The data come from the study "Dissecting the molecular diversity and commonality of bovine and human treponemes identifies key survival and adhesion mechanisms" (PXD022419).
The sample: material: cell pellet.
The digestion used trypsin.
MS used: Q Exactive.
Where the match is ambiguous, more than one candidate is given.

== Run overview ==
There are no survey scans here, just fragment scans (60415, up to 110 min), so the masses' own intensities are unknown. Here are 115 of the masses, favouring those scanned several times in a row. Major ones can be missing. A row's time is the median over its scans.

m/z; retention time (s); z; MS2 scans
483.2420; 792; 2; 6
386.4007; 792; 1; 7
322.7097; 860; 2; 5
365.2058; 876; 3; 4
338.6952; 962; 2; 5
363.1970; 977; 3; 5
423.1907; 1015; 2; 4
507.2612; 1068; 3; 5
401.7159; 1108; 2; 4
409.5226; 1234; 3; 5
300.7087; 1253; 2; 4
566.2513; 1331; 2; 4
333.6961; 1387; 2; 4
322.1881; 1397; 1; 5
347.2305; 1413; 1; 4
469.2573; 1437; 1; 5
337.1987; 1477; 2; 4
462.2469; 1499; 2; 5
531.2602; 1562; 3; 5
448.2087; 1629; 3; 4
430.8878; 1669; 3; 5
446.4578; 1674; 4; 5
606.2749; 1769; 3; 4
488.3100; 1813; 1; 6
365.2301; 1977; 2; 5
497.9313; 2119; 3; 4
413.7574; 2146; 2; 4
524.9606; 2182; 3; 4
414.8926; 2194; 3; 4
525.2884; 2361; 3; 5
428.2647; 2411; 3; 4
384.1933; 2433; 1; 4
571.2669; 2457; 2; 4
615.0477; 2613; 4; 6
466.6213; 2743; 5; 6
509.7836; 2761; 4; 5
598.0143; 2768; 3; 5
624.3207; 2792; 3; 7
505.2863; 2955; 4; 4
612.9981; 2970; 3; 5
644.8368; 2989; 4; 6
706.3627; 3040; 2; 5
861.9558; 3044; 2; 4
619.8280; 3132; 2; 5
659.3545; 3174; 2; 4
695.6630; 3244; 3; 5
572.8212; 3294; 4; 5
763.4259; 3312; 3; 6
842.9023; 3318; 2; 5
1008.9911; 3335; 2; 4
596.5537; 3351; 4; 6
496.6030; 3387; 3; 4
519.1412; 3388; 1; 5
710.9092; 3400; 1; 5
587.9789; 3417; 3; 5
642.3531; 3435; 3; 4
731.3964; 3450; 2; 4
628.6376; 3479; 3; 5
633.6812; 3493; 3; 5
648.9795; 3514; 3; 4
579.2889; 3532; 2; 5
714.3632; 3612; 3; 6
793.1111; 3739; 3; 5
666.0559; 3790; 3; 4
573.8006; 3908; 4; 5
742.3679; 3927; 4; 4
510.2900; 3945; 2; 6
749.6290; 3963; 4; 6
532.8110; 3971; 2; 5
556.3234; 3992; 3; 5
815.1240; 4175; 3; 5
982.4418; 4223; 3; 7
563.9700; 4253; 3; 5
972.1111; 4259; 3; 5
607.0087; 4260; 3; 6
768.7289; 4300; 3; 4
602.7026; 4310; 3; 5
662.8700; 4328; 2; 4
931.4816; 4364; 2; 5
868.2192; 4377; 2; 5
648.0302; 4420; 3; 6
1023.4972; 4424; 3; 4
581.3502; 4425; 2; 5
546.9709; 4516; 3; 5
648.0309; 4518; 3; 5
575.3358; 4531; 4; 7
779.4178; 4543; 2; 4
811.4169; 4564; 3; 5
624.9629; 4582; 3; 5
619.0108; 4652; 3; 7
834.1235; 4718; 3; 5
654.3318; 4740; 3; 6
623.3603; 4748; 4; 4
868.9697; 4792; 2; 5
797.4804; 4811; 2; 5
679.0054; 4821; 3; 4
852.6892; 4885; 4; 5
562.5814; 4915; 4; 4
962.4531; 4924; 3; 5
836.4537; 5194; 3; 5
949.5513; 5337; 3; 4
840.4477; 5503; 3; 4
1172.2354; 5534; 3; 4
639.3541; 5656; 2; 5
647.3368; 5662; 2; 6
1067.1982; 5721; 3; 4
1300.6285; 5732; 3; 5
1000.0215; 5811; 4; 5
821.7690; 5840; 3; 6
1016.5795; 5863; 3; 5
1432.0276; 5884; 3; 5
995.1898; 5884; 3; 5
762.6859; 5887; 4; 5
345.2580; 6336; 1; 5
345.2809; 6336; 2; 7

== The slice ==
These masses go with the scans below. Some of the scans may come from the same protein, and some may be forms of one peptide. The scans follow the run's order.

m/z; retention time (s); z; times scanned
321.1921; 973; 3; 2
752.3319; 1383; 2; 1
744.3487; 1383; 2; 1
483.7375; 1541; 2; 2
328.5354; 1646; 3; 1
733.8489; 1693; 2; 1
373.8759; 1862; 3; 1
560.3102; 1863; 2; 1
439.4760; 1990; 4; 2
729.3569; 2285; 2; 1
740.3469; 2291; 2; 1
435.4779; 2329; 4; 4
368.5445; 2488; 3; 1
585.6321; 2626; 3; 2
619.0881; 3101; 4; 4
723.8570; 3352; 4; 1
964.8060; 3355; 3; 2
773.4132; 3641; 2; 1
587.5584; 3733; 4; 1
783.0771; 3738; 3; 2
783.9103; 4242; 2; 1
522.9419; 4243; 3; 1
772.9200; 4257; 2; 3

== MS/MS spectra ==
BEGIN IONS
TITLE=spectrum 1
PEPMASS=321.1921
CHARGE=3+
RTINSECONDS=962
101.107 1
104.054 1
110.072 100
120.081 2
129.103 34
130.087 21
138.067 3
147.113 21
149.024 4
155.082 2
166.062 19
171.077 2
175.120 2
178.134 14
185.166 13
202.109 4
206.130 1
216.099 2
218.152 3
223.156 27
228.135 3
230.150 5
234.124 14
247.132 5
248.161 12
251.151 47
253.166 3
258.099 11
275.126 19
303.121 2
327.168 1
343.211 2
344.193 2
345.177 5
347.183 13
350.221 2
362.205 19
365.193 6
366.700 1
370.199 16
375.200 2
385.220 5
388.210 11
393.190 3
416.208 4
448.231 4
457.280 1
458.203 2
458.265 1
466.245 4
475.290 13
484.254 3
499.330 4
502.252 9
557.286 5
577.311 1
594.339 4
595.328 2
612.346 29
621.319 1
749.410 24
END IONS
Call: VLHHLNTK
How sure: 99%
Other contenders: -
Protein: Cytochrome C oxidase subunit II (cfpA, A0A0B7GZM6, Treponema phagedenis)
Fragment ions:
- 101.107: imm(K)
- 110.072: imm(H)
- 129.103: y1-H2O+
- 130.087: y1-NH3+
- 147.113: y1+
- 185.166: a2+
- 216.099: internal-NT
- 223.156: internal-LH-CO
- 228.135: internal-LN
- 230.150: y2-H2O+
- 247.132: internal-HH-CO
- 248.161: y2+
- 251.151: internal-LH
- 275.126: internal-HH
- 344.193: y3-H2O+
- 345.177: y3-NH3+
- 350.221: b3+
- 362.205: y3+
- 365.193: internal-HLN
- 388.210: internal-LHH
- 457.280: y4-H2O+
- 458.265: y4-NH3+
- 466.245: internal-HLNT
- 475.290: y4+
- 502.252: internal-HHLN
- 594.339: y5-H2O+
- 595.328: y5-NH3+
- 612.346: y5+
- 749.410: y6+

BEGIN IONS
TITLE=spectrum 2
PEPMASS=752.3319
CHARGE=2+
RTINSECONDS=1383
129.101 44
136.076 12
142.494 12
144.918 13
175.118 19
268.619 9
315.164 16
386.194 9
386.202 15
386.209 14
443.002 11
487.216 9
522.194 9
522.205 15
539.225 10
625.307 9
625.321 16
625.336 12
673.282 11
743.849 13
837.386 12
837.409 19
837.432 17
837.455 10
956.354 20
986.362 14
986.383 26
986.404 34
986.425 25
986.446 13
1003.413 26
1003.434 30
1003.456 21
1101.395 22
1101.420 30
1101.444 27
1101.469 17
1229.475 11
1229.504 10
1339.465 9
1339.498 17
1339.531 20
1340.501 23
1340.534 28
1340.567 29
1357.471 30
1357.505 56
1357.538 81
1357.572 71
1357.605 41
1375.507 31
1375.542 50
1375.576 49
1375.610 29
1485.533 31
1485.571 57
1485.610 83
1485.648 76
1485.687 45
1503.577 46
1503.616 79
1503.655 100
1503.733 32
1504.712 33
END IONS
Call: NSLAQDYRDQQK with a calcium ion in place of two protons (+37.947 Da); the site is not settled
How sure: 40%
Other contenders: -
Protein: Cytochrome C oxidase subunit II (cfpA, A0A0B7GZM6, Treponema phagedenis), if the peptide is right
Fragment ions:
- 129.101: y1-H2O+
- 136.076: imm(Y)
- 315.164: b3+
- 386.202: b4+
- 986.404: b8+
- 1101.420: b9+
- 1229.475: b10+
- 1339.531: b11-H2O+
- 1340.534: b11-H2O+ M+1
- 1357.538: b11+

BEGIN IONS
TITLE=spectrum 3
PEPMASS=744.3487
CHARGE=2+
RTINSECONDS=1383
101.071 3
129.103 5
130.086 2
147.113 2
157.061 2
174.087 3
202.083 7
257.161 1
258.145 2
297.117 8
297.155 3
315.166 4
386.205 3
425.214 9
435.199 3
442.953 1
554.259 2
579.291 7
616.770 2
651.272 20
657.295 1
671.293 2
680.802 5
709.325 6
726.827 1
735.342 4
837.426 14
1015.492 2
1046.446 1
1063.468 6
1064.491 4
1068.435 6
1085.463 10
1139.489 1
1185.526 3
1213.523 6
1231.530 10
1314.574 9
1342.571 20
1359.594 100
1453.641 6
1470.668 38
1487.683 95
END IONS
Call: NSLAQDYRDQQK with a sodium ion in place of a proton (+21.982 Da); the site is not settled
How sure: 90%
Other contenders: -
Protein: Cytochrome C oxidase subunit II (cfpA, A0A0B7GZM6, Treponema phagedenis)
Fragment ions:
- 101.071: imm(Q)
- 129.103: y1-H2O+
- 130.086: y1-NH3+
- 147.113: y1+
- 174.087: a2+
- 202.083: b2+
- 257.161: y2-H2O+
- 258.145: y2-NH3+
- 297.155: b3-H2O+
- 315.166: b3+
- 386.205: b4+
- 651.272: b6+
- 671.293: b11++
- 735.342: parent-H2O++
- 837.426: y6+
- 1068.435: b9-NH3+
- 1085.463: b9+
- 1185.526: a10+
- 1213.523: b10+
- 1487.683: parent+

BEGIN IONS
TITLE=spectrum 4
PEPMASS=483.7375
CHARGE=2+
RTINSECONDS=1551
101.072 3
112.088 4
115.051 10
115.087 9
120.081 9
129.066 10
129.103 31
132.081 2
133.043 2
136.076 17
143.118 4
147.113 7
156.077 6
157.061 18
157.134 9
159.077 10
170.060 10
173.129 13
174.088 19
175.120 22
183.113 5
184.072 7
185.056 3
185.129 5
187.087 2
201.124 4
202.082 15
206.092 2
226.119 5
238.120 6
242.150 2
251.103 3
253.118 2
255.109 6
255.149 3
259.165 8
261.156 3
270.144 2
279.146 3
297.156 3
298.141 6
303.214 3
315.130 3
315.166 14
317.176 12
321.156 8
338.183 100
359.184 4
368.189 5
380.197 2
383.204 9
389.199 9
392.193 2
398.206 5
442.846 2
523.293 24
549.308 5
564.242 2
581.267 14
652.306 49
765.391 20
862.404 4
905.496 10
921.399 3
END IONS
Call: NSLAQDYR
How sure: 99%
Other contenders: -
Protein: Cytochrome C oxidase subunit II (cfpA, A0A0B7GZM6, Treponema phagedenis)
Fragment ions:
- 101.072: imm(Q)
- 112.088: imm(R-NH3)
- 136.076: imm(Y)
- 157.134: internal-LA-CO
- 173.129: internal-SL-CO
- 174.088: a2+
- 175.120: y1+
- 183.113: internal-SL-H2O
- 184.072: b2-H2O+
- 185.056: b2-NH3+
- 185.129: internal-LA
- 201.124: internal-SL
- 202.082: b2+
- 297.156: b3-H2O+
- 298.141: b3-NH3+
- 315.130: internal-AQD
- 315.166: b3+
- 321.156: y2-NH3+
- 338.183: y2+
- 368.189: b4-H2O+
- 564.242: y4-NH3+
- 581.267: y4+
- 652.306: y5+
- 765.391: y6+

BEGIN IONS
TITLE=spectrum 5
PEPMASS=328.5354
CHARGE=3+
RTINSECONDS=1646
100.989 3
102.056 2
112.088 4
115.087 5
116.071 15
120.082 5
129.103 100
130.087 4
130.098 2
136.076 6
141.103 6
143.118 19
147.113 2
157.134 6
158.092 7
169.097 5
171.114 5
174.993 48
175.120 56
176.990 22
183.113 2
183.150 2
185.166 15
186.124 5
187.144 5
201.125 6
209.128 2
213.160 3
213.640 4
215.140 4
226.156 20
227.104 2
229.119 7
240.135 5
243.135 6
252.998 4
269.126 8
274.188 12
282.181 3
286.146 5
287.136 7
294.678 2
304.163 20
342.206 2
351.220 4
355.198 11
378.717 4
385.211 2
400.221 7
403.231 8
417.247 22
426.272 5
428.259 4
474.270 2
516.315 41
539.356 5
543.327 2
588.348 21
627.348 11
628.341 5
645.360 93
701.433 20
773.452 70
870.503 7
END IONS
Call: LPKEVLER
How sure: 99%
Other contenders: -
Protein: Cytochrome C oxidase subunit II (cfpA, A0A0B7GZM6, Treponema phagedenis)
Fragment ions:
- 102.056: imm(E)
- 112.088: imm(R-NH3)
- 158.092: y1-NH3+
- 175.120: y1+
- 183.150: a2+
- 185.166: internal-VL-CO
- 201.125: internal-EV-CO
- 209.128: y3++
- 213.160: internal-VL
- 215.140: internal-LE-CO
- 226.156: internal-PK
- 229.119: internal-EV
- 243.135: internal-LE
- 287.136: y2-NH3+
- 304.163: y2+
- 342.206: internal-EVL
- 355.198: internal-PKE
- 378.717: y6-NH3++
- 400.221: y3-NH3+
- 417.247: y3+
- 516.315: y4+
- 627.348: y5-H2O+
- 645.360: y5+
- 773.452: y6+
- 870.503: y7+

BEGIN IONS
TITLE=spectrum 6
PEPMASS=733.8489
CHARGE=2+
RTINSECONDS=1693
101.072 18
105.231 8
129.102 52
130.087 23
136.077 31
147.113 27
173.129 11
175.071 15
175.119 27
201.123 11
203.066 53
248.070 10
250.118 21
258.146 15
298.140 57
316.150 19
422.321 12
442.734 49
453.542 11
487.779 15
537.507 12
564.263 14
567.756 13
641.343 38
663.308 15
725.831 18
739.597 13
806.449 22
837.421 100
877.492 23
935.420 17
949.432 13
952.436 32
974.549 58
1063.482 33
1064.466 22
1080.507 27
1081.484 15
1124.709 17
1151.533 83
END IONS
Against scan 3, the neutral mass is about 21.00 Da lighter. Shared peaks include that scan's y1+ and y6+. Moved by the same mass: scan 3's b9+ to 1064.466.
Call: N[+0.9840]SLAQDYRDQQK
How sure: 95%
Other contenders: -
Protein: Cytochrome C oxidase subunit II (cfpA, A0A0B7GZM6, Treponema phagedenis)
Fragment ions:
- 101.072: imm(Q)
- 129.102: y1-H2O+
- 130.087: y1-NH3+
- 136.077: imm(Y)
- 147.113: y1+
- 173.129: internal-SL-CO
- 175.071: a2+
- 201.123: internal-SL
- 203.066: b2+
- 258.146: y2-NH3+
- 298.140: b3-H2O+
- 316.150: b3+
- 837.421: y6+
- 935.420: y7-NH3+
- 949.432: b8+
- 1063.482: y8-NH3+
- 1064.466: b9+
- 1080.507: y8+
- 1151.533: y9+

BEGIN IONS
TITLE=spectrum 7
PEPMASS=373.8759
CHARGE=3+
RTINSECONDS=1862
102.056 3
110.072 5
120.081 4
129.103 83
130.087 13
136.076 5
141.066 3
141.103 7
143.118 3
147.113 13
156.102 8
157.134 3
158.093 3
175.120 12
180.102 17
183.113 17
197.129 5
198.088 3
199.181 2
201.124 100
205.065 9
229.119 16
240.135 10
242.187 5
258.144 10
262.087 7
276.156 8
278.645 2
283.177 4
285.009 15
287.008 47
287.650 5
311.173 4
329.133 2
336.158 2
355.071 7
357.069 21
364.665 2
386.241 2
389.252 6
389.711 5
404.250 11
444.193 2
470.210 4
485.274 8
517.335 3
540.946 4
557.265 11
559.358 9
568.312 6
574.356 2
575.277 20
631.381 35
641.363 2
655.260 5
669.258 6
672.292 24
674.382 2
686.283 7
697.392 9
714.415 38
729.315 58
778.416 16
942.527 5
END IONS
Call: LDIM[+15.9949]GGLKEK
How sure: 99%
Other contenders: -
Protein: Cytochrome C oxidase subunit II (cfpA, A0A0B7GZM6, Treponema phagedenis)
Fragment ions:
- 102.056: imm(E)
- 129.103: y1-H2O+
- 130.087: y1-NH3+
- 147.113: y1+
- 201.124: a2+
- 229.119: b2+
- 258.144: y2-H2O+
- 262.087: internal-M[+15.9949]GG
- 276.156: y2+
- 386.241: y3-H2O+
- 389.711: y7++
- 404.250: y3+
- 517.335: y4+
- 574.356: y5+
- 631.381: y6+
- 714.415: y7-CH4SO+
- 778.416: y7+
- 942.527: y9-CH4SO+

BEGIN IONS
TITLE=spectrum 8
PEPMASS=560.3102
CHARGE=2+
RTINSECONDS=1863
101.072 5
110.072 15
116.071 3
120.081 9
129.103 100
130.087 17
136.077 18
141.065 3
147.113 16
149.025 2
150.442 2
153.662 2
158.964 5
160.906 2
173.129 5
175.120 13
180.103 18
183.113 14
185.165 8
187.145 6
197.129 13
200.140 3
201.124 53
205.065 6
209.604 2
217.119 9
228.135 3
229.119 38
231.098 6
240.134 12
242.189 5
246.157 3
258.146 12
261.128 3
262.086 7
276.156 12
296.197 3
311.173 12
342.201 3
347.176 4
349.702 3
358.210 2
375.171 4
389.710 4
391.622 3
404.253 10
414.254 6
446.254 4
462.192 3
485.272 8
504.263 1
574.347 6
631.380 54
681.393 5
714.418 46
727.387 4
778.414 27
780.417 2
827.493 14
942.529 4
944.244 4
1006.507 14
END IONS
The same neutral mass as scan 7, in a different charge state and at about the same time. The peaks in common include that scan's b2+, y1+, y2+, y3+, y6+, y7+ and y7++.
Call: LDIM[+15.9949]GGLKEK
How sure: 99%
Other contenders: -
Protein: Cytochrome C oxidase subunit II (cfpA, A0A0B7GZM6, Treponema phagedenis)
Fragment ions:
- 129.103: y1-H2O+
- 130.087: y1-NH3+
- 147.113: y1+
- 201.124: a2+
- 228.135: internal-GGL
- 229.119: b2+
- 258.146: y2-H2O+
- 262.086: internal-M[+15.9949]GG
- 276.156: y2+
- 342.201: b3+
- 375.171: internal-IM[+15.9949]GG
- 389.710: y7++
- 404.253: y3+
- 414.254: y8-CH4SO++
- 446.254: y8++
- 631.380: y6+
- 714.418: y7-CH4SO+
- 778.414: y7+
- 942.529: y9-CH4SO+

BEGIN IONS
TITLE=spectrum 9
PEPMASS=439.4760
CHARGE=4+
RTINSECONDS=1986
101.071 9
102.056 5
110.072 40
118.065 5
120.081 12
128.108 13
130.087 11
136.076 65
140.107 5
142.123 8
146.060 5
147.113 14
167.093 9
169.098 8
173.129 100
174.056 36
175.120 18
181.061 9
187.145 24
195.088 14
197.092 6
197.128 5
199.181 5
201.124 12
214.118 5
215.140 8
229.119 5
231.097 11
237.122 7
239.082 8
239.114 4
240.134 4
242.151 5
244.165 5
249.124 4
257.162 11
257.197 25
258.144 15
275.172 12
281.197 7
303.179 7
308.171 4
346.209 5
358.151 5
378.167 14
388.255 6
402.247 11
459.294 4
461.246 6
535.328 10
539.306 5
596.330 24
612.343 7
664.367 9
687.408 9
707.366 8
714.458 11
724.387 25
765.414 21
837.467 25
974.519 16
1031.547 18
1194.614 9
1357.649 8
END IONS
Call: SIVNM[+15.9949]YGHLQGHVQR
How sure: 99%
Other contenders: -
Protein: Cytochrome C oxidase subunit II (cfpA, A0A0B7GZM6, Treponema phagedenis)
Fragment ions:
- 101.071: imm(Q)
- 110.072: imm(H)
- 136.076: imm(Y)
- 167.093: internal-GH-CO
- 173.129: a2+
- 175.120: y1+
- 195.088: internal-GH
- 201.124: b2+
- 214.118: internal-VN
- 242.151: internal-LQ
- 303.179: y2+
- 308.171: internal-GHL
- 358.151: internal-YGH
- 402.247: y3+
- 539.306: y4+
- 596.330: y5+
- 707.366: y6-NH3+
- 724.387: y6+
- 837.467: y7+
- 974.519: y8+
- 1031.547: y9+
- 1194.614: y10+

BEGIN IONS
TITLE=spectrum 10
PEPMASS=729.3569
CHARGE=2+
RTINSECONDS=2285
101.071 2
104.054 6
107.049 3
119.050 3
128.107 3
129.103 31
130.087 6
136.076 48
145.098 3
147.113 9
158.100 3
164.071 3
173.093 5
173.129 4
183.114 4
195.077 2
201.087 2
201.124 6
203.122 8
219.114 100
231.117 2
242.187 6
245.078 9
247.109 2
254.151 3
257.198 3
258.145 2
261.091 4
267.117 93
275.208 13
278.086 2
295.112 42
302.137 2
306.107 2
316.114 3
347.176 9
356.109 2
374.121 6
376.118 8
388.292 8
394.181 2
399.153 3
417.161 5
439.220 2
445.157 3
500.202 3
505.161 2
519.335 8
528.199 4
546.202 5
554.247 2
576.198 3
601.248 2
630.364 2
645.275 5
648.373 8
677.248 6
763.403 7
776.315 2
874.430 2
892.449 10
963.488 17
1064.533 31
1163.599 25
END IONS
Call: YMVTAEDEMLKK
How sure: 99%
Other contenders: -
Protein: Cytochrome C oxidase subunit II (cfpA, A0A0B7GZM6, Treponema phagedenis)
Fragment ions:
- 104.054: imm(M)
- 129.103: y1-H2O+
- 130.087: y1-NH3+
- 136.076: imm(Y)
- 145.098: internal-TA-CO
- 147.113: y1+
- 173.093: internal-TA
- 173.129: internal-VT-CO
- 183.114: internal-VT-H2O
- 201.087: internal-AE
- 201.124: internal-VT
- 203.122: internal-MV-CO
- 231.117: internal-MV
- 242.187: internal-LK
- 245.078: internal-ED
- 257.198: y2-H2O+
- 261.091: internal-EM
- 267.117: a2+
- 275.208: y2+
- 295.112: b2+
- 302.137: internal-TAE
- 316.114: internal-AED
- 356.109: internal-EDE-H2O
- 374.121: internal-EDE
- 376.118: internal-DEM
- 388.292: y3+
- 394.181: b3+
- 417.161: internal-TAED
- 445.157: internal-AEDE
- 505.161: internal-EDEM
- 519.335: y4+
- 630.364: y5-H2O+
- 648.373: y5+
- 763.403: y6+
- 874.430: y7-H2O+
- 892.449: y7+
- 963.488: y8+
- 1064.533: y9+
- 1163.599: y10+

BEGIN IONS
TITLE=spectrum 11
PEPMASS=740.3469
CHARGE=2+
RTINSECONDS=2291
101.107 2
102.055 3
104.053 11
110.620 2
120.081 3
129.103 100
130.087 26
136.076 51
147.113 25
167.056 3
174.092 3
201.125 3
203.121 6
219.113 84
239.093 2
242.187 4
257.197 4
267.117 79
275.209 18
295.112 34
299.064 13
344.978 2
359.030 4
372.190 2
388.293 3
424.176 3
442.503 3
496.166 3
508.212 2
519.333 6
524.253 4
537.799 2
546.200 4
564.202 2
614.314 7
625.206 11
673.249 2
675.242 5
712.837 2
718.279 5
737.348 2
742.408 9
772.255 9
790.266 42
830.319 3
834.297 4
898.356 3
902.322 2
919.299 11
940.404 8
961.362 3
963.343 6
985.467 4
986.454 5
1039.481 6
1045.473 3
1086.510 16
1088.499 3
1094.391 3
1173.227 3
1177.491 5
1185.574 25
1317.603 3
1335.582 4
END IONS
Compared with scan 10, this peptide measures about 21.98 Da heavier. Shared peaks include scan 10's b2+, y1+, y2+, y3+ and y4+. Shifted by that mass: that scan's y8+ to 985.467, y9+ to 1086.510, y10+ to 1185.574.
Call: YMVTAEDEMLKK with a sodium ion in place of a proton (+21.982 Da) (unlocalised)
How sure: 90%
Other contenders: -
Protein: Cytochrome C oxidase subunit II (cfpA, A0A0B7GZM6, Treponema phagedenis)
Fragment ions:
- 101.107: imm(K)
- 102.055: imm(E)
- 104.053: imm(M)
- 129.103: y1-H2O+
- 130.087: y1-NH3+
- 136.076: imm(Y)
- 147.113: y1+
- 201.125: internal-VT
- 242.187: internal-LK
- 257.197: y2-H2O+
- 267.117: a2+
- 275.209: y2+
- 295.112: b2+
- 388.293: y3+
- 519.333: y4+
- 961.362: b8+
- 985.467: y8+
- 1086.510: y9+
- 1185.574: y10+

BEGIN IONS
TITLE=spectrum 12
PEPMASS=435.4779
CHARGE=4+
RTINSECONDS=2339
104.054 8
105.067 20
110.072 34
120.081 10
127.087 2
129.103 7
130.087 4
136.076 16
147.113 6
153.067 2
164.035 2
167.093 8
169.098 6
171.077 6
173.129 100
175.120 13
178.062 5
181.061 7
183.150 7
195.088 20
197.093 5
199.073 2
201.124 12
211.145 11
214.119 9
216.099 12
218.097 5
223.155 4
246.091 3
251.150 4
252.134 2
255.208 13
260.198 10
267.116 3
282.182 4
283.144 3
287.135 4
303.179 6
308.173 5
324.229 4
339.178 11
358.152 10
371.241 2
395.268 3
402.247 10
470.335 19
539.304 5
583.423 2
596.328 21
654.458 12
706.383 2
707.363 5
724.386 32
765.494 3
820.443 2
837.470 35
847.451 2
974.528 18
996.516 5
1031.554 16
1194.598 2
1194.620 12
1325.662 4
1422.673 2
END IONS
Against scan 9, this peptide measures about 15.99 Da lighter. The peaks in common include scan 9's y3+, y4+, y5+, y6+, y7+, y8+, y9+ and y10+.
Call: SIVNMYGHLQGHVQR
How sure: 99%
Other contenders: -
Protein: Cytochrome C oxidase subunit II (cfpA, A0A0B7GZM6, Treponema phagedenis)
Fragment ions:
- 104.054: imm(M)
- 110.072: imm(H)
- 136.076: imm(Y)
- 167.093: internal-GH-CO
- 173.129: a2+
- 175.120: y1+
- 195.088: internal-GH
- 201.124: b2+
- 214.119: internal-VN
- 218.097: internal-NM-CO
- 223.155: internal-HL-CO
- 246.091: internal-NM
- 251.150: internal-HL
- 282.182: b3-H2O+
- 303.179: y2+
- 308.173: internal-GHL
- 358.152: internal-YGH
- 402.247: y3+
- 539.304: y4+
- 596.328: y5+
- 707.363: y6-NH3+
- 724.386: y6+
- 820.443: y7-NH3+
- 837.470: y7+
- 974.528: y8+
- 1031.554: y9+
- 1194.620: y10+
- 1325.662: y11+
- 1422.673: y12-NH3+

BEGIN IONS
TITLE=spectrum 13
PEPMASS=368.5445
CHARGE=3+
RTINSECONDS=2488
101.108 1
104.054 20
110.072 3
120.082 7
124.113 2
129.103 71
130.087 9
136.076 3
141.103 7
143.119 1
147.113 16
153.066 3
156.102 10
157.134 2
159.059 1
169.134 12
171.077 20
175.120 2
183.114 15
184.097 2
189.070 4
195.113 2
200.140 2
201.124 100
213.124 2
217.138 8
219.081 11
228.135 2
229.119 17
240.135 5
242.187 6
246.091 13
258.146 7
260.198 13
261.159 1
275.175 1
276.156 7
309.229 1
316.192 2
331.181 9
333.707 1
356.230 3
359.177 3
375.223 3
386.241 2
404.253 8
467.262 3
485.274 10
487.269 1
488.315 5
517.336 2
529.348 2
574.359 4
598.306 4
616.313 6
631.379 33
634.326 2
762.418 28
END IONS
Against scan 8, this peptide measures about 15.99 Da lighter. Shared peaks include that scan's b2+, y1+, y2+, y3+ and y6+. Shifted by that mass: scan 8's y7+ to 762.418.
Call: LDIMGGLKEK
How sure: 99%
Other contenders: -
Protein: Cytochrome C oxidase subunit II (cfpA, A0A0B7GZM6, Treponema phagedenis)
Fragment ions:
- 101.108: imm(K)
- 104.054: imm(M)
- 129.103: y1-H2O+
- 130.087: y1-NH3+
- 147.113: y1+
- 189.070: internal-MG
- 201.124: a2+
- 228.135: internal-GGL
- 229.119: b2+
- 242.187: internal-LK
- 246.091: internal-MGG
- 258.146: y2-H2O+
- 276.156: y2+
- 316.192: y6++
- 356.230: internal-GGLK
- 359.177: internal-IMGG
- 386.241: y3-H2O+
- 404.253: y3+
- 517.336: y4+
- 574.359: y5+
- 631.379: y6+
- 762.418: y7+

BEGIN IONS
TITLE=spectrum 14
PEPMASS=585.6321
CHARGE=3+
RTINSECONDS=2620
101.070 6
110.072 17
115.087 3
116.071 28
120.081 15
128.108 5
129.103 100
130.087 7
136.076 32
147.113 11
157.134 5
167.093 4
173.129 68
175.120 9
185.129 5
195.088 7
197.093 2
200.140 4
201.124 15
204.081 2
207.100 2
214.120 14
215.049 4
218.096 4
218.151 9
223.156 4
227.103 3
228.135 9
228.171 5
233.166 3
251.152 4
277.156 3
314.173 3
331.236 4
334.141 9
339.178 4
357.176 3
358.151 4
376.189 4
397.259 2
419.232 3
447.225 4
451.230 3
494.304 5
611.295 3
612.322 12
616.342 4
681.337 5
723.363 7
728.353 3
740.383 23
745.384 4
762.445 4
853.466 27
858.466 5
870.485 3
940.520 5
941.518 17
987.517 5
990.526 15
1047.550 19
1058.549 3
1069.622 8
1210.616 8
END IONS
Against scan 12, this peptide measures about 15.99 Da heavier. The peaks in common include that scan's b2+ and y1+. Shifted by that mass: scan 12's y5+ to 612.322, y6+ to 740.383, y7+ to 853.466, y8+ to 990.526, y9+ to 1047.550.
Call: SIVNMYGHLQGH[+15.9949]VQR
How sure: 70%
Other contenders: -
Protein: Cytochrome C oxidase subunit II (cfpA, A0A0B7GZM6, Treponema phagedenis), if the peptide is right
Fragment ions:
- 101.070: imm(Q)
- 110.072: imm(H)
- 136.076: imm(Y)
- 167.093: internal-GH-CO
- 173.129: a2+
- 175.120: y1+
- 195.088: internal-GH
- 200.140: internal-VQ-CO
- 201.124: b2+
- 214.120: internal-VN
- 223.156: internal-HL-CO
- 228.135: internal-VQ
- 251.152: internal-HL
- 358.151: internal-YGH
- 612.322: y5+
- 723.363: y6-NH3+
- 728.353: y12++
- 740.383: y6+
- 853.466: y7+
- 990.526: y8+
- 1047.550: y9+
- 1210.616: y10+

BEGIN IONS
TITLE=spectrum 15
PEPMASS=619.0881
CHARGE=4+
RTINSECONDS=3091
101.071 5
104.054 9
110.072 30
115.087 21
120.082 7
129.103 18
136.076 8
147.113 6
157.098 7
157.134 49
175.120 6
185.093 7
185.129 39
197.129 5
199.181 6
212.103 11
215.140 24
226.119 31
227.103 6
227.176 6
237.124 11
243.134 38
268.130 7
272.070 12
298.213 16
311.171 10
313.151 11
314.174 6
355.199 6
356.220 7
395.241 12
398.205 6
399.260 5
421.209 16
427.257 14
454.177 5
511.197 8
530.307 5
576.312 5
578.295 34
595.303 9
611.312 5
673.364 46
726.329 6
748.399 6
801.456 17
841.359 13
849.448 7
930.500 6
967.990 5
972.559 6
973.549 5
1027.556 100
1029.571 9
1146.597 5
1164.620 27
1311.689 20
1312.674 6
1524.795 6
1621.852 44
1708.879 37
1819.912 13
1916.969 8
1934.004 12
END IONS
Call: AILELPQSPNVFHPEKPSAVGSR
How sure: 99%
Other contenders: -
Protein: Cytochrome C oxidase subunit II (cfpA, A0A0B7GZM6, Treponema phagedenis)
Fragment ions:
- 101.071: imm(Q)
- 110.072: imm(H)
- 120.082: imm(F)
- 129.103: internal-VG-CO
- 157.098: internal-VG
- 157.134: a2+
- 175.120: y1+
- 185.093: internal-SP
- 185.129: b2+
- 199.181: internal-IL-CO
- 212.103: internal-PN
- 215.140: internal-LE-CO
- 226.119: internal-PQ
- 227.103: internal-PE
- 227.176: internal-IL
- 243.134: internal-LE
- 298.213: b3+
- 311.171: internal-PNV
- 313.151: internal-PQS
- 355.199: internal-PEK
- 356.220: internal-ILE
- 398.205: internal-SPNV
- 399.260: a4+
- 427.257: b4+
- 576.312: y6+
- 595.303: internal-PNVFH
- 673.364: y7+
- 801.456: y8+
- 930.500: y9+
- 1027.556: y10+
- 1146.597: y11-H2O+
- 1164.620: y11+
- 1311.689: y12+
- 1524.795: y14+
- 1621.852: y15+
- 1708.879: y16+
- 1819.912: y17-NH3+
- 1916.969: y18-NH3+
- 1934.004: y18+

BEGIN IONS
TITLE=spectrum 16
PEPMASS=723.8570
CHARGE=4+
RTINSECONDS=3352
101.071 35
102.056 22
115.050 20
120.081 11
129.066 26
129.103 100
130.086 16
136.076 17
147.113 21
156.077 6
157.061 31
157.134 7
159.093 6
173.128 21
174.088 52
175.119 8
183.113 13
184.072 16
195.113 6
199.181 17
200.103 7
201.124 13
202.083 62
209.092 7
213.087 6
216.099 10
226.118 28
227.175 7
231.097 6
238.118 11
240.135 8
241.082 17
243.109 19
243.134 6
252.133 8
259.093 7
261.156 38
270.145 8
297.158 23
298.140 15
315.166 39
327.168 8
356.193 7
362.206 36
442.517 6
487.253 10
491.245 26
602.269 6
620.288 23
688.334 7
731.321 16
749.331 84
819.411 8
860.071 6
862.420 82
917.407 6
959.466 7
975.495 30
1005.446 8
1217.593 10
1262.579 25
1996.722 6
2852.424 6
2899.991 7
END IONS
Relative to scan 3, the neutral mass is about 1404.72 Da heavier. Shared peaks include that scan's b2+, b3+ and y1+.
Call: NSLAQDYRDQQKEVNQLIEEETNK
How sure: 90%
Other contenders: -
Protein: Cytochrome C oxidase subunit II (cfpA, A0A0B7GZM6, Treponema phagedenis)
Fragment ions:
- 101.071: imm(Q)
- 102.056: imm(E)
- 129.103: y1-H2O+
- 130.086: y1-NH3+
- 136.076: imm(Y)
- 147.113: y1+
- 173.128: internal-SL-CO
- 174.088: a2+
- 183.113: internal-SL-H2O
- 184.072: b2-H2O+
- 199.181: internal-LI-CO
- 200.103: internal-AQ
- 201.124: internal-SL
- 202.083: b2+
- 213.087: internal-ET-H2O
- 216.099: internal-TN
- 227.175: internal-LI
- 231.097: internal-ET
- 241.082: internal-EE-H2O
- 243.109: internal-NQ
- 243.134: internal-IE
- 259.093: internal-EE
- 261.156: y2+
- 297.158: b3-H2O+
- 298.140: b3-NH3+
- 315.166: b3+
- 356.193: internal-NQL
- 362.206: y3+
- 491.245: y4+
- 602.269: y5-H2O+
- 620.288: y5+
- 731.321: y6-H2O+
- 749.331: y6+
- 860.071: y21+++
- 862.420: y7+
- 959.466: b16++
- 975.495: y8+
- 1217.593: y10+

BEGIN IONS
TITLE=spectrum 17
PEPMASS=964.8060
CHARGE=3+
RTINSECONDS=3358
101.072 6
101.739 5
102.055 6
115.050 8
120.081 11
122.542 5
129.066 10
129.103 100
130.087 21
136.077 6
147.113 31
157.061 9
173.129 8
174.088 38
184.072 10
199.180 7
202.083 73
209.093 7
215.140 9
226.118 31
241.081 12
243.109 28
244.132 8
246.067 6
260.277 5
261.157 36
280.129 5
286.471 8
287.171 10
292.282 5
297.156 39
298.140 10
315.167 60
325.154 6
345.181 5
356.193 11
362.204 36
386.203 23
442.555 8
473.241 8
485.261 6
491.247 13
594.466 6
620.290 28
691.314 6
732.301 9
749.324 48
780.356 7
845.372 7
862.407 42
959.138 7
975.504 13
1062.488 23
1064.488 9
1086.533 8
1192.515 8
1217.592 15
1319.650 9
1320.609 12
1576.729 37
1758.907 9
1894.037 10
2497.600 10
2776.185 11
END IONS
The same neutral mass as scan 16, in a different charge state and at about the same time. Shared peaks include that scan's y2+, y3+, y4+, y5+, y6+, y7+, y8+ and y10+.
Call: NSLAQDYRDQQKEVNQLIEEETNK
How sure: 99%
Other contenders: -
Protein: Cytochrome C oxidase subunit II (cfpA, A0A0B7GZM6, Treponema phagedenis)
Fragment ions:
- 101.072: imm(Q)
- 102.055: imm(E)
- 129.103: y1-H2O+
- 130.087: y1-NH3+
- 136.077: imm(Y)
- 147.113: y1+
- 174.088: a2+
- 184.072: b2-H2O+
- 202.083: b2+
- 243.109: internal-NQ
- 244.132: y2-NH3+
- 261.157: y2+
- 287.171: a3+
- 297.156: b3-H2O+
- 298.140: b3-NH3+
- 315.167: b3+
- 345.181: y3-NH3+
- 356.193: internal-NQL
- 362.204: y3+
- 386.203: b4+
- 473.241: y4-H2O+
- 485.261: internal-LIEE
- 491.247: y4+
- 620.290: y5+
- 732.301: y6-NH3+
- 749.324: y6+
- 780.356: b13-NH3++
- 862.407: y7+
- 959.138: parent-NH3+++
- 975.504: y8+
- 1086.533: y9-NH3+
- 1217.592: y10+
- 1576.729: b13+

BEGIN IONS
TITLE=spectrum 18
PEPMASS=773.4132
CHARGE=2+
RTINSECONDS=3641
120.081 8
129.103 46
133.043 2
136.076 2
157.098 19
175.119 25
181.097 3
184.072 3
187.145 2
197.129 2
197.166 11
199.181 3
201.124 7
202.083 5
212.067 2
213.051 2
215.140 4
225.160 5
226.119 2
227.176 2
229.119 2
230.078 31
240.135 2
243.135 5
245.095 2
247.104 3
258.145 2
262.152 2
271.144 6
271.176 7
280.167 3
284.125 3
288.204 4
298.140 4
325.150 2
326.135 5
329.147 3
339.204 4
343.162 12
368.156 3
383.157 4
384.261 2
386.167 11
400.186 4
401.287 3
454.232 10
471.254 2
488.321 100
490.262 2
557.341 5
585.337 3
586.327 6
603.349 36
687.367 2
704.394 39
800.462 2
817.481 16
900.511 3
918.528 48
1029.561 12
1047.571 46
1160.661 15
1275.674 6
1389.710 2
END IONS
Call: GVNDLETLTN[+0.9840]SLLR
How sure: 99%
Other contenders: -
Protein: Cytochrome C oxidase subunit II (cfpA, A0A0B7GZM6, Treponema phagedenis)
Fragment ions:
- 129.103: a2+
- 157.098: b2+
- 175.119: y1+
- 187.145: internal-TL-CO
- 197.129: internal-TL-H2O
- 199.181: internal-LL-CO
- 201.124: internal-SL
- 202.083: internal-ND-CO
- 215.140: internal-TL
- 227.176: internal-LL
- 229.119: internal-DL
- 230.078: internal-ND
- 243.135: internal-LE
- 271.144: b3+
- 271.176: y2-NH3+
- 288.204: y2+
- 329.147: internal-VND
- 343.162: internal-NDL
- 368.156: b4-H2O+
- 384.261: y3-NH3+
- 386.167: b4+
- 401.287: y3+
- 488.321: y4+
- 585.337: y5-H2O+
- 586.327: y5-NH3+
- 603.349: y5+
- 687.367: y6-NH3+
- 704.394: y6+
- 800.462: y7-NH3+
- 817.481: y7+
- 900.511: y8-H2O+
- 918.528: y8+
- 1029.561: y9-H2O+
- 1047.571: y9+
- 1160.661: y10+
- 1275.674: y11+
- 1389.710: y12+

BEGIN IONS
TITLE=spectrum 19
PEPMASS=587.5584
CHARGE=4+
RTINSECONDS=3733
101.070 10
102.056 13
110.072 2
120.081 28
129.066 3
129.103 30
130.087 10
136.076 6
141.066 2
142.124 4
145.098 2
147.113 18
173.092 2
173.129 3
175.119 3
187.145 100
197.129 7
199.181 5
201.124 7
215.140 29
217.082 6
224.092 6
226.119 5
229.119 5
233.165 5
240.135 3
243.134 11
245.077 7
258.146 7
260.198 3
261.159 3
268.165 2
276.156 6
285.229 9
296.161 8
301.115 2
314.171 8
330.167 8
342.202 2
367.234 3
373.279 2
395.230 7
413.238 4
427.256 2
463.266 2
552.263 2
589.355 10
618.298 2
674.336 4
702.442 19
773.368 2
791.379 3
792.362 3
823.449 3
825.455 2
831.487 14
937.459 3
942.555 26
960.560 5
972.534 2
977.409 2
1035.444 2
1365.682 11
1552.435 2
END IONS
Call: EIAVLLDEVGGADKFNTGEIEK
How sure: 90%
Other contenders: -
Protein: Cytochrome C oxidase subunit II (cfpA, A0A0B7GZM6, Treponema phagedenis)
Fragment ions:
- 102.056: a1+
- 120.081: imm(F)
- 129.103: y1-H2O+
- 130.087: y1-NH3+
- 147.113: y1+
- 215.140: a2+
- 243.134: b2+
- 258.146: y2-H2O+
- 276.156: y2+
- 296.161: b3-H2O+
- 301.115: internal-GGAD
- 314.171: b3+
- 330.167: y6-NH3++
- 342.202: internal-LLD
- 395.230: b4-H2O+
- 413.238: b4+
- 674.336: y13-H2O++
- 773.368: y7-NH3+
- 937.459: y8+
- 1365.682: y13+

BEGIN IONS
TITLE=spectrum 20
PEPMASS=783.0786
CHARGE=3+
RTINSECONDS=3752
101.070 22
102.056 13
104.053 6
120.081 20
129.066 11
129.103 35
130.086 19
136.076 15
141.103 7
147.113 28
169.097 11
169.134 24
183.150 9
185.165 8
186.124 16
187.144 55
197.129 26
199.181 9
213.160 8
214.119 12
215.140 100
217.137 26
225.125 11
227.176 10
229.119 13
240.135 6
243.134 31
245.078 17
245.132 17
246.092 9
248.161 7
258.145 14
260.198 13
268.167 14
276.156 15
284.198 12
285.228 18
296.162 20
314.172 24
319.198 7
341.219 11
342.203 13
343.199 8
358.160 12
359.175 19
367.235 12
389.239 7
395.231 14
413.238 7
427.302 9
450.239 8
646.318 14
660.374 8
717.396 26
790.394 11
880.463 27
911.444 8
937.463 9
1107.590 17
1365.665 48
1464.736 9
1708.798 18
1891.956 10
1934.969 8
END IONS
Same neutral mass as scan 19, in a different charge state and at about the same time. The peaks in common include that scan's b2+, b3+, b4+, y1+, y2+, y8+ and y13+.
Call: EIAVLLDEVGGADKFNTGEIEK
How sure: 99%
Other contenders: -
Protein: Cytochrome C oxidase subunit II (cfpA, A0A0B7GZM6, Treponema phagedenis)
Fragment ions:
- 101.070: internal-GA-CO
- 102.056: a1+
- 120.081: imm(F)
- 129.066: internal-GA
- 129.103: y1-H2O+
- 130.086: y1-NH3+
- 147.113: y1+
- 185.165: internal-VL-CO
- 199.181: internal-LL-CO
- 213.160: internal-VL
- 214.119: internal-VGG
- 215.140: a2+
- 225.125: b2-H2O+
- 227.176: internal-LL
- 229.119: internal-LD
- 243.134: b2+
- 245.078: internal-DE
- 258.145: y2-H2O+
- 276.156: y2+
- 284.198: internal-IAV
- 296.162: b3-H2O+
- 314.172: b3+
- 342.203: internal-LLD
- 358.160: internal-LDE
- 389.239: y3+
- 395.231: b4-H2O+
- 413.238: b4+
- 646.318: y12-NH3++
- 790.394: y7+
- 911.444: y17++
- 937.463: y8+
- 1365.665: y13+
- 1464.736: y14+
- 1708.798: y16+
- 1934.969: y18+

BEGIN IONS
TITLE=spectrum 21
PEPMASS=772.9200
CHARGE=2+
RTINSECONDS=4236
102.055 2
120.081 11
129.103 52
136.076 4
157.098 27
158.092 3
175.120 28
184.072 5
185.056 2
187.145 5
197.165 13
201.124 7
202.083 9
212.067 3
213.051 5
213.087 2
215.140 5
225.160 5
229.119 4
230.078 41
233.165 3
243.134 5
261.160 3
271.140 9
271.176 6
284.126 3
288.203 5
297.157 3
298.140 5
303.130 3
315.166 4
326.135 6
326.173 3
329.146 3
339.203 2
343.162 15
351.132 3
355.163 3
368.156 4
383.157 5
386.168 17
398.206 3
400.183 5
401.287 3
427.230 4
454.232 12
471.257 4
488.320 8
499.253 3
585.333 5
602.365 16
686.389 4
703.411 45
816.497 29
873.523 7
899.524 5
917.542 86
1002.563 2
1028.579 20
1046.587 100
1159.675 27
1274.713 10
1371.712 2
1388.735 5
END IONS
Against scan 18, this peptide measures about 0.99 Da lighter. Recurring here: that scan's b2+, b3+, b4+, y1+, y2+, y3+ and y4+. Moved by the same mass: that scan's y5+ to 602.365, y6+ to 703.411, y7+ to 816.497, y8+ to 917.542, y9+ to 1046.587.
Call: GVNDLETLTNSLLR
How sure: 99%
Other contenders: -
Protein: Cytochrome C oxidase subunit II (cfpA, A0A0B7GZM6, Treponema phagedenis)
Fragment ions:
- 102.055: imm(E)
- 129.103: a2+
- 157.098: b2+
- 158.092: y1-NH3+
- 175.120: y1+
- 184.072: internal-NS-H2O
- 187.145: internal-TL-CO
- 201.124: internal-SL
- 202.083: internal-NS
- 215.140: internal-TL
- 229.119: internal-DL
- 230.078: internal-ND
- 243.134: internal-LE
- 271.140: b3+
- 271.176: y2-NH3+
- 288.203: y2+
- 297.157: internal-NSL-H2O
- 303.130: internal-TNS
- 315.166: internal-NSL
- 329.146: internal-VND
- 343.162: internal-NDL
- 368.156: b4-H2O+
- 386.168: b4+
- 401.287: y3+
- 471.257: a5+
- 488.320: y4+
- 499.253: b5+
- 585.333: y5-NH3+
- 602.365: y5+
- 686.389: y6-NH3+
- 703.411: y6+
- 816.497: y7+
- 917.542: y8+
- 1028.579: y9-H2O+
- 1046.587: y9+
- 1159.675: y10+
- 1371.712: y12-NH3+
- 1388.735: y12+

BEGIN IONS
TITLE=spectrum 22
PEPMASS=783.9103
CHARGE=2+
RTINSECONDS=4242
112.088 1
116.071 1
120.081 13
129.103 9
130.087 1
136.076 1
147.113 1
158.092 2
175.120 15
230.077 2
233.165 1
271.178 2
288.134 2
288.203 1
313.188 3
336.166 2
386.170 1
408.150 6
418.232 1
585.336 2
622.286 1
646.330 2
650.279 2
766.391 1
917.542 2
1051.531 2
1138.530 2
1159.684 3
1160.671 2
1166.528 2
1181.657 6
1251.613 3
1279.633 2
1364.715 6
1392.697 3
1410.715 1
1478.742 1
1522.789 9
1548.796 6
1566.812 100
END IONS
Call: GVNDLETLTNSLLR with a sodium ion in place of a proton (+21.982 Da); the site is not settled
How sure: 40%
Other contenders: -
Protein: Cytochrome C oxidase subunit II (cfpA, A0A0B7GZM6, Treponema phagedenis), if the peptide is right
Fragment ions:
- 112.088: imm(R-NH3)
- 129.103: a2+
- 158.092: y1-NH3+
- 175.120: y1+
- 271.178: y2-NH3+
- 288.203: y2+
- 408.150: b4+
- 585.336: y5-NH3+
- 622.286: a6+
- 650.279: b6+
- 917.542: y8+
- 1138.530: a11+
- 1159.684: y10+
- 1166.528: b11+
- 1251.613: a12+
- 1279.633: b12+
- 1392.697: b13+
- 1410.715: y12+
- 1566.812: parent+

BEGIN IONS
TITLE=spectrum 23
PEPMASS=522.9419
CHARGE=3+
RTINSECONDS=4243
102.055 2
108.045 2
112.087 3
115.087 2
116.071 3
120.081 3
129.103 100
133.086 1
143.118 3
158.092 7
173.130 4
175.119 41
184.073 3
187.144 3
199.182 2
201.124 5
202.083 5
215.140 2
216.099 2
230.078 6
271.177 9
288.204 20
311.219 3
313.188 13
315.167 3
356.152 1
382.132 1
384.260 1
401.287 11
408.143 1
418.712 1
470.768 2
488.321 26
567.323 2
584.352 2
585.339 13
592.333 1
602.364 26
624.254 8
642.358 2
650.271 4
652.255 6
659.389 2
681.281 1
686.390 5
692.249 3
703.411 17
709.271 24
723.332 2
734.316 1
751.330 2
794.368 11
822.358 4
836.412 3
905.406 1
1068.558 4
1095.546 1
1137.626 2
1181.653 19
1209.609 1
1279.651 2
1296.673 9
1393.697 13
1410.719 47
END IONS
Relative to scan 21, the neutral mass is about 21.98 Da heavier. Recurring here: scan 21's y1+, y2+, y3+, y4+, y5+ and y6+. Moved by the same mass: scan 21's y9+ to 1068.558, y10+ to 1181.653, y12+ to 1410.719.
Call: GVNDLETLTNSLLR and a sodium ion in place of a proton (+21.982 Da), position not fixed by the fragments
How sure: 90%
Other contenders: -
Protein: Cytochrome C oxidase subunit II (cfpA, A0A0B7GZM6, Treponema phagedenis)
Fragment ions:
- 112.087: imm(R-NH3)
- 129.103: a2+
- 158.092: y1-NH3+
- 173.130: internal-SL-CO
- 175.119: y1+
- 184.073: internal-NS-H2O
- 187.144: internal-TL-CO
- 201.124: internal-SL
- 202.083: internal-NS
- 215.140: internal-TL
- 216.099: internal-TN
- 230.078: internal-ND
- 271.177: y2-NH3+
- 288.204: y2+
- 315.167: internal-NSL
- 384.260: y3-NH3+
- 401.287: y3+
- 488.321: y4+
- 584.352: y5-H2O+
- 585.339: y5-NH3+
- 602.364: y5+
- 650.271: b6+
- 686.390: y6-NH3+
- 703.411: y6+
- 723.332: a7+
- 751.330: b7+
- 1068.558: y9+
- 1181.653: y10+
- 1279.651: y11-NH3+
- 1296.673: y11+
- 1393.697: y12-NH3+
- 1410.719: y12+

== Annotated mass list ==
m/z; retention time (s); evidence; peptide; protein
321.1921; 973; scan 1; VLHHLNTK; cfpA
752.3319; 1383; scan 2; NSLAQDYRDQQK with a calcium ion in place of two protons (+37.947 Da); the site is not settled (only a guess); cfpA, if the peptide is right
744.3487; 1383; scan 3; NSLAQDYRDQQK and a sodium ion in place of a proton (+21.982 Da), position not fixed by the fragments; cfpA
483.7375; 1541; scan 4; NSLAQDYR; cfpA
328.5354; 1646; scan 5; LPKEVLER; cfpA
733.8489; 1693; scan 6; N[+0.9840]SLAQDYRDQQK; cfpA
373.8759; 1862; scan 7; LDIM[+15.9949]GGLKEK; cfpA
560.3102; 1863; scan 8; LDIM[+15.9949]GGLKEK; cfpA
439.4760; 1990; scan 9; SIVNM[+15.9949]YGHLQGHVQR; cfpA
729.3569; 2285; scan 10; YMVTAEDEMLKK; cfpA
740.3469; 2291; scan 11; YMVTAEDEMLKK and a sodium ion in place of a proton (+21.982 Da), position not fixed by the fragments; cfpA
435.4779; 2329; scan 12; SIVNMYGHLQGHVQR; cfpA
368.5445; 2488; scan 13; LDIMGGLKEK; cfpA
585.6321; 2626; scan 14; SIVNMYGHLQGH[+15.9949]VQR (uncertain); cfpA, if the peptide is right
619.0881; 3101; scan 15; AILELPQSPNVFHPEKPSAVGSR; cfpA
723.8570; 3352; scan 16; NSLAQDYRDQQKEVNQLIEEETNK; cfpA
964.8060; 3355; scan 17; NSLAQDYRDQQKEVNQLIEEETNK; cfpA
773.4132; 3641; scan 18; GVNDLETLTN[+0.9840]SLLR; cfpA
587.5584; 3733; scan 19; EIAVLLDEVGGADKFNTGEIEK; cfpA
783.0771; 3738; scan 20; EIAVLLDEVGGADKFNTGEIEK; cfpA
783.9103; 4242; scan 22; GVNDLETLTNSLLR plus a sodium ion in place of a proton (+21.982 Da), site not determined (only a guess); cfpA, if the peptide is right
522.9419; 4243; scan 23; GVNDLETLTNSLLR and a sodium ion in place of a proton (+21.982 Da), position not fixed by the fragments; cfpA
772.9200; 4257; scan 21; GVNDLETLTNSLLR; cfpA

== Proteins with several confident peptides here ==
- Scans 1, 3, 4, 5, 6, 7, 8, 9, 10, 11, 12, 13, 15, 16, 17, 18, 19, 20, 21 and 23: 11 peptides of Cytochrome C oxidase subunit II (cfpA, A0A0B7GZM6, Treponema phagedenis). These scans cover residues 2-74, 90-101 and 121-171 of its 679 residues. Scans 2, 14 and 22 may belong here too.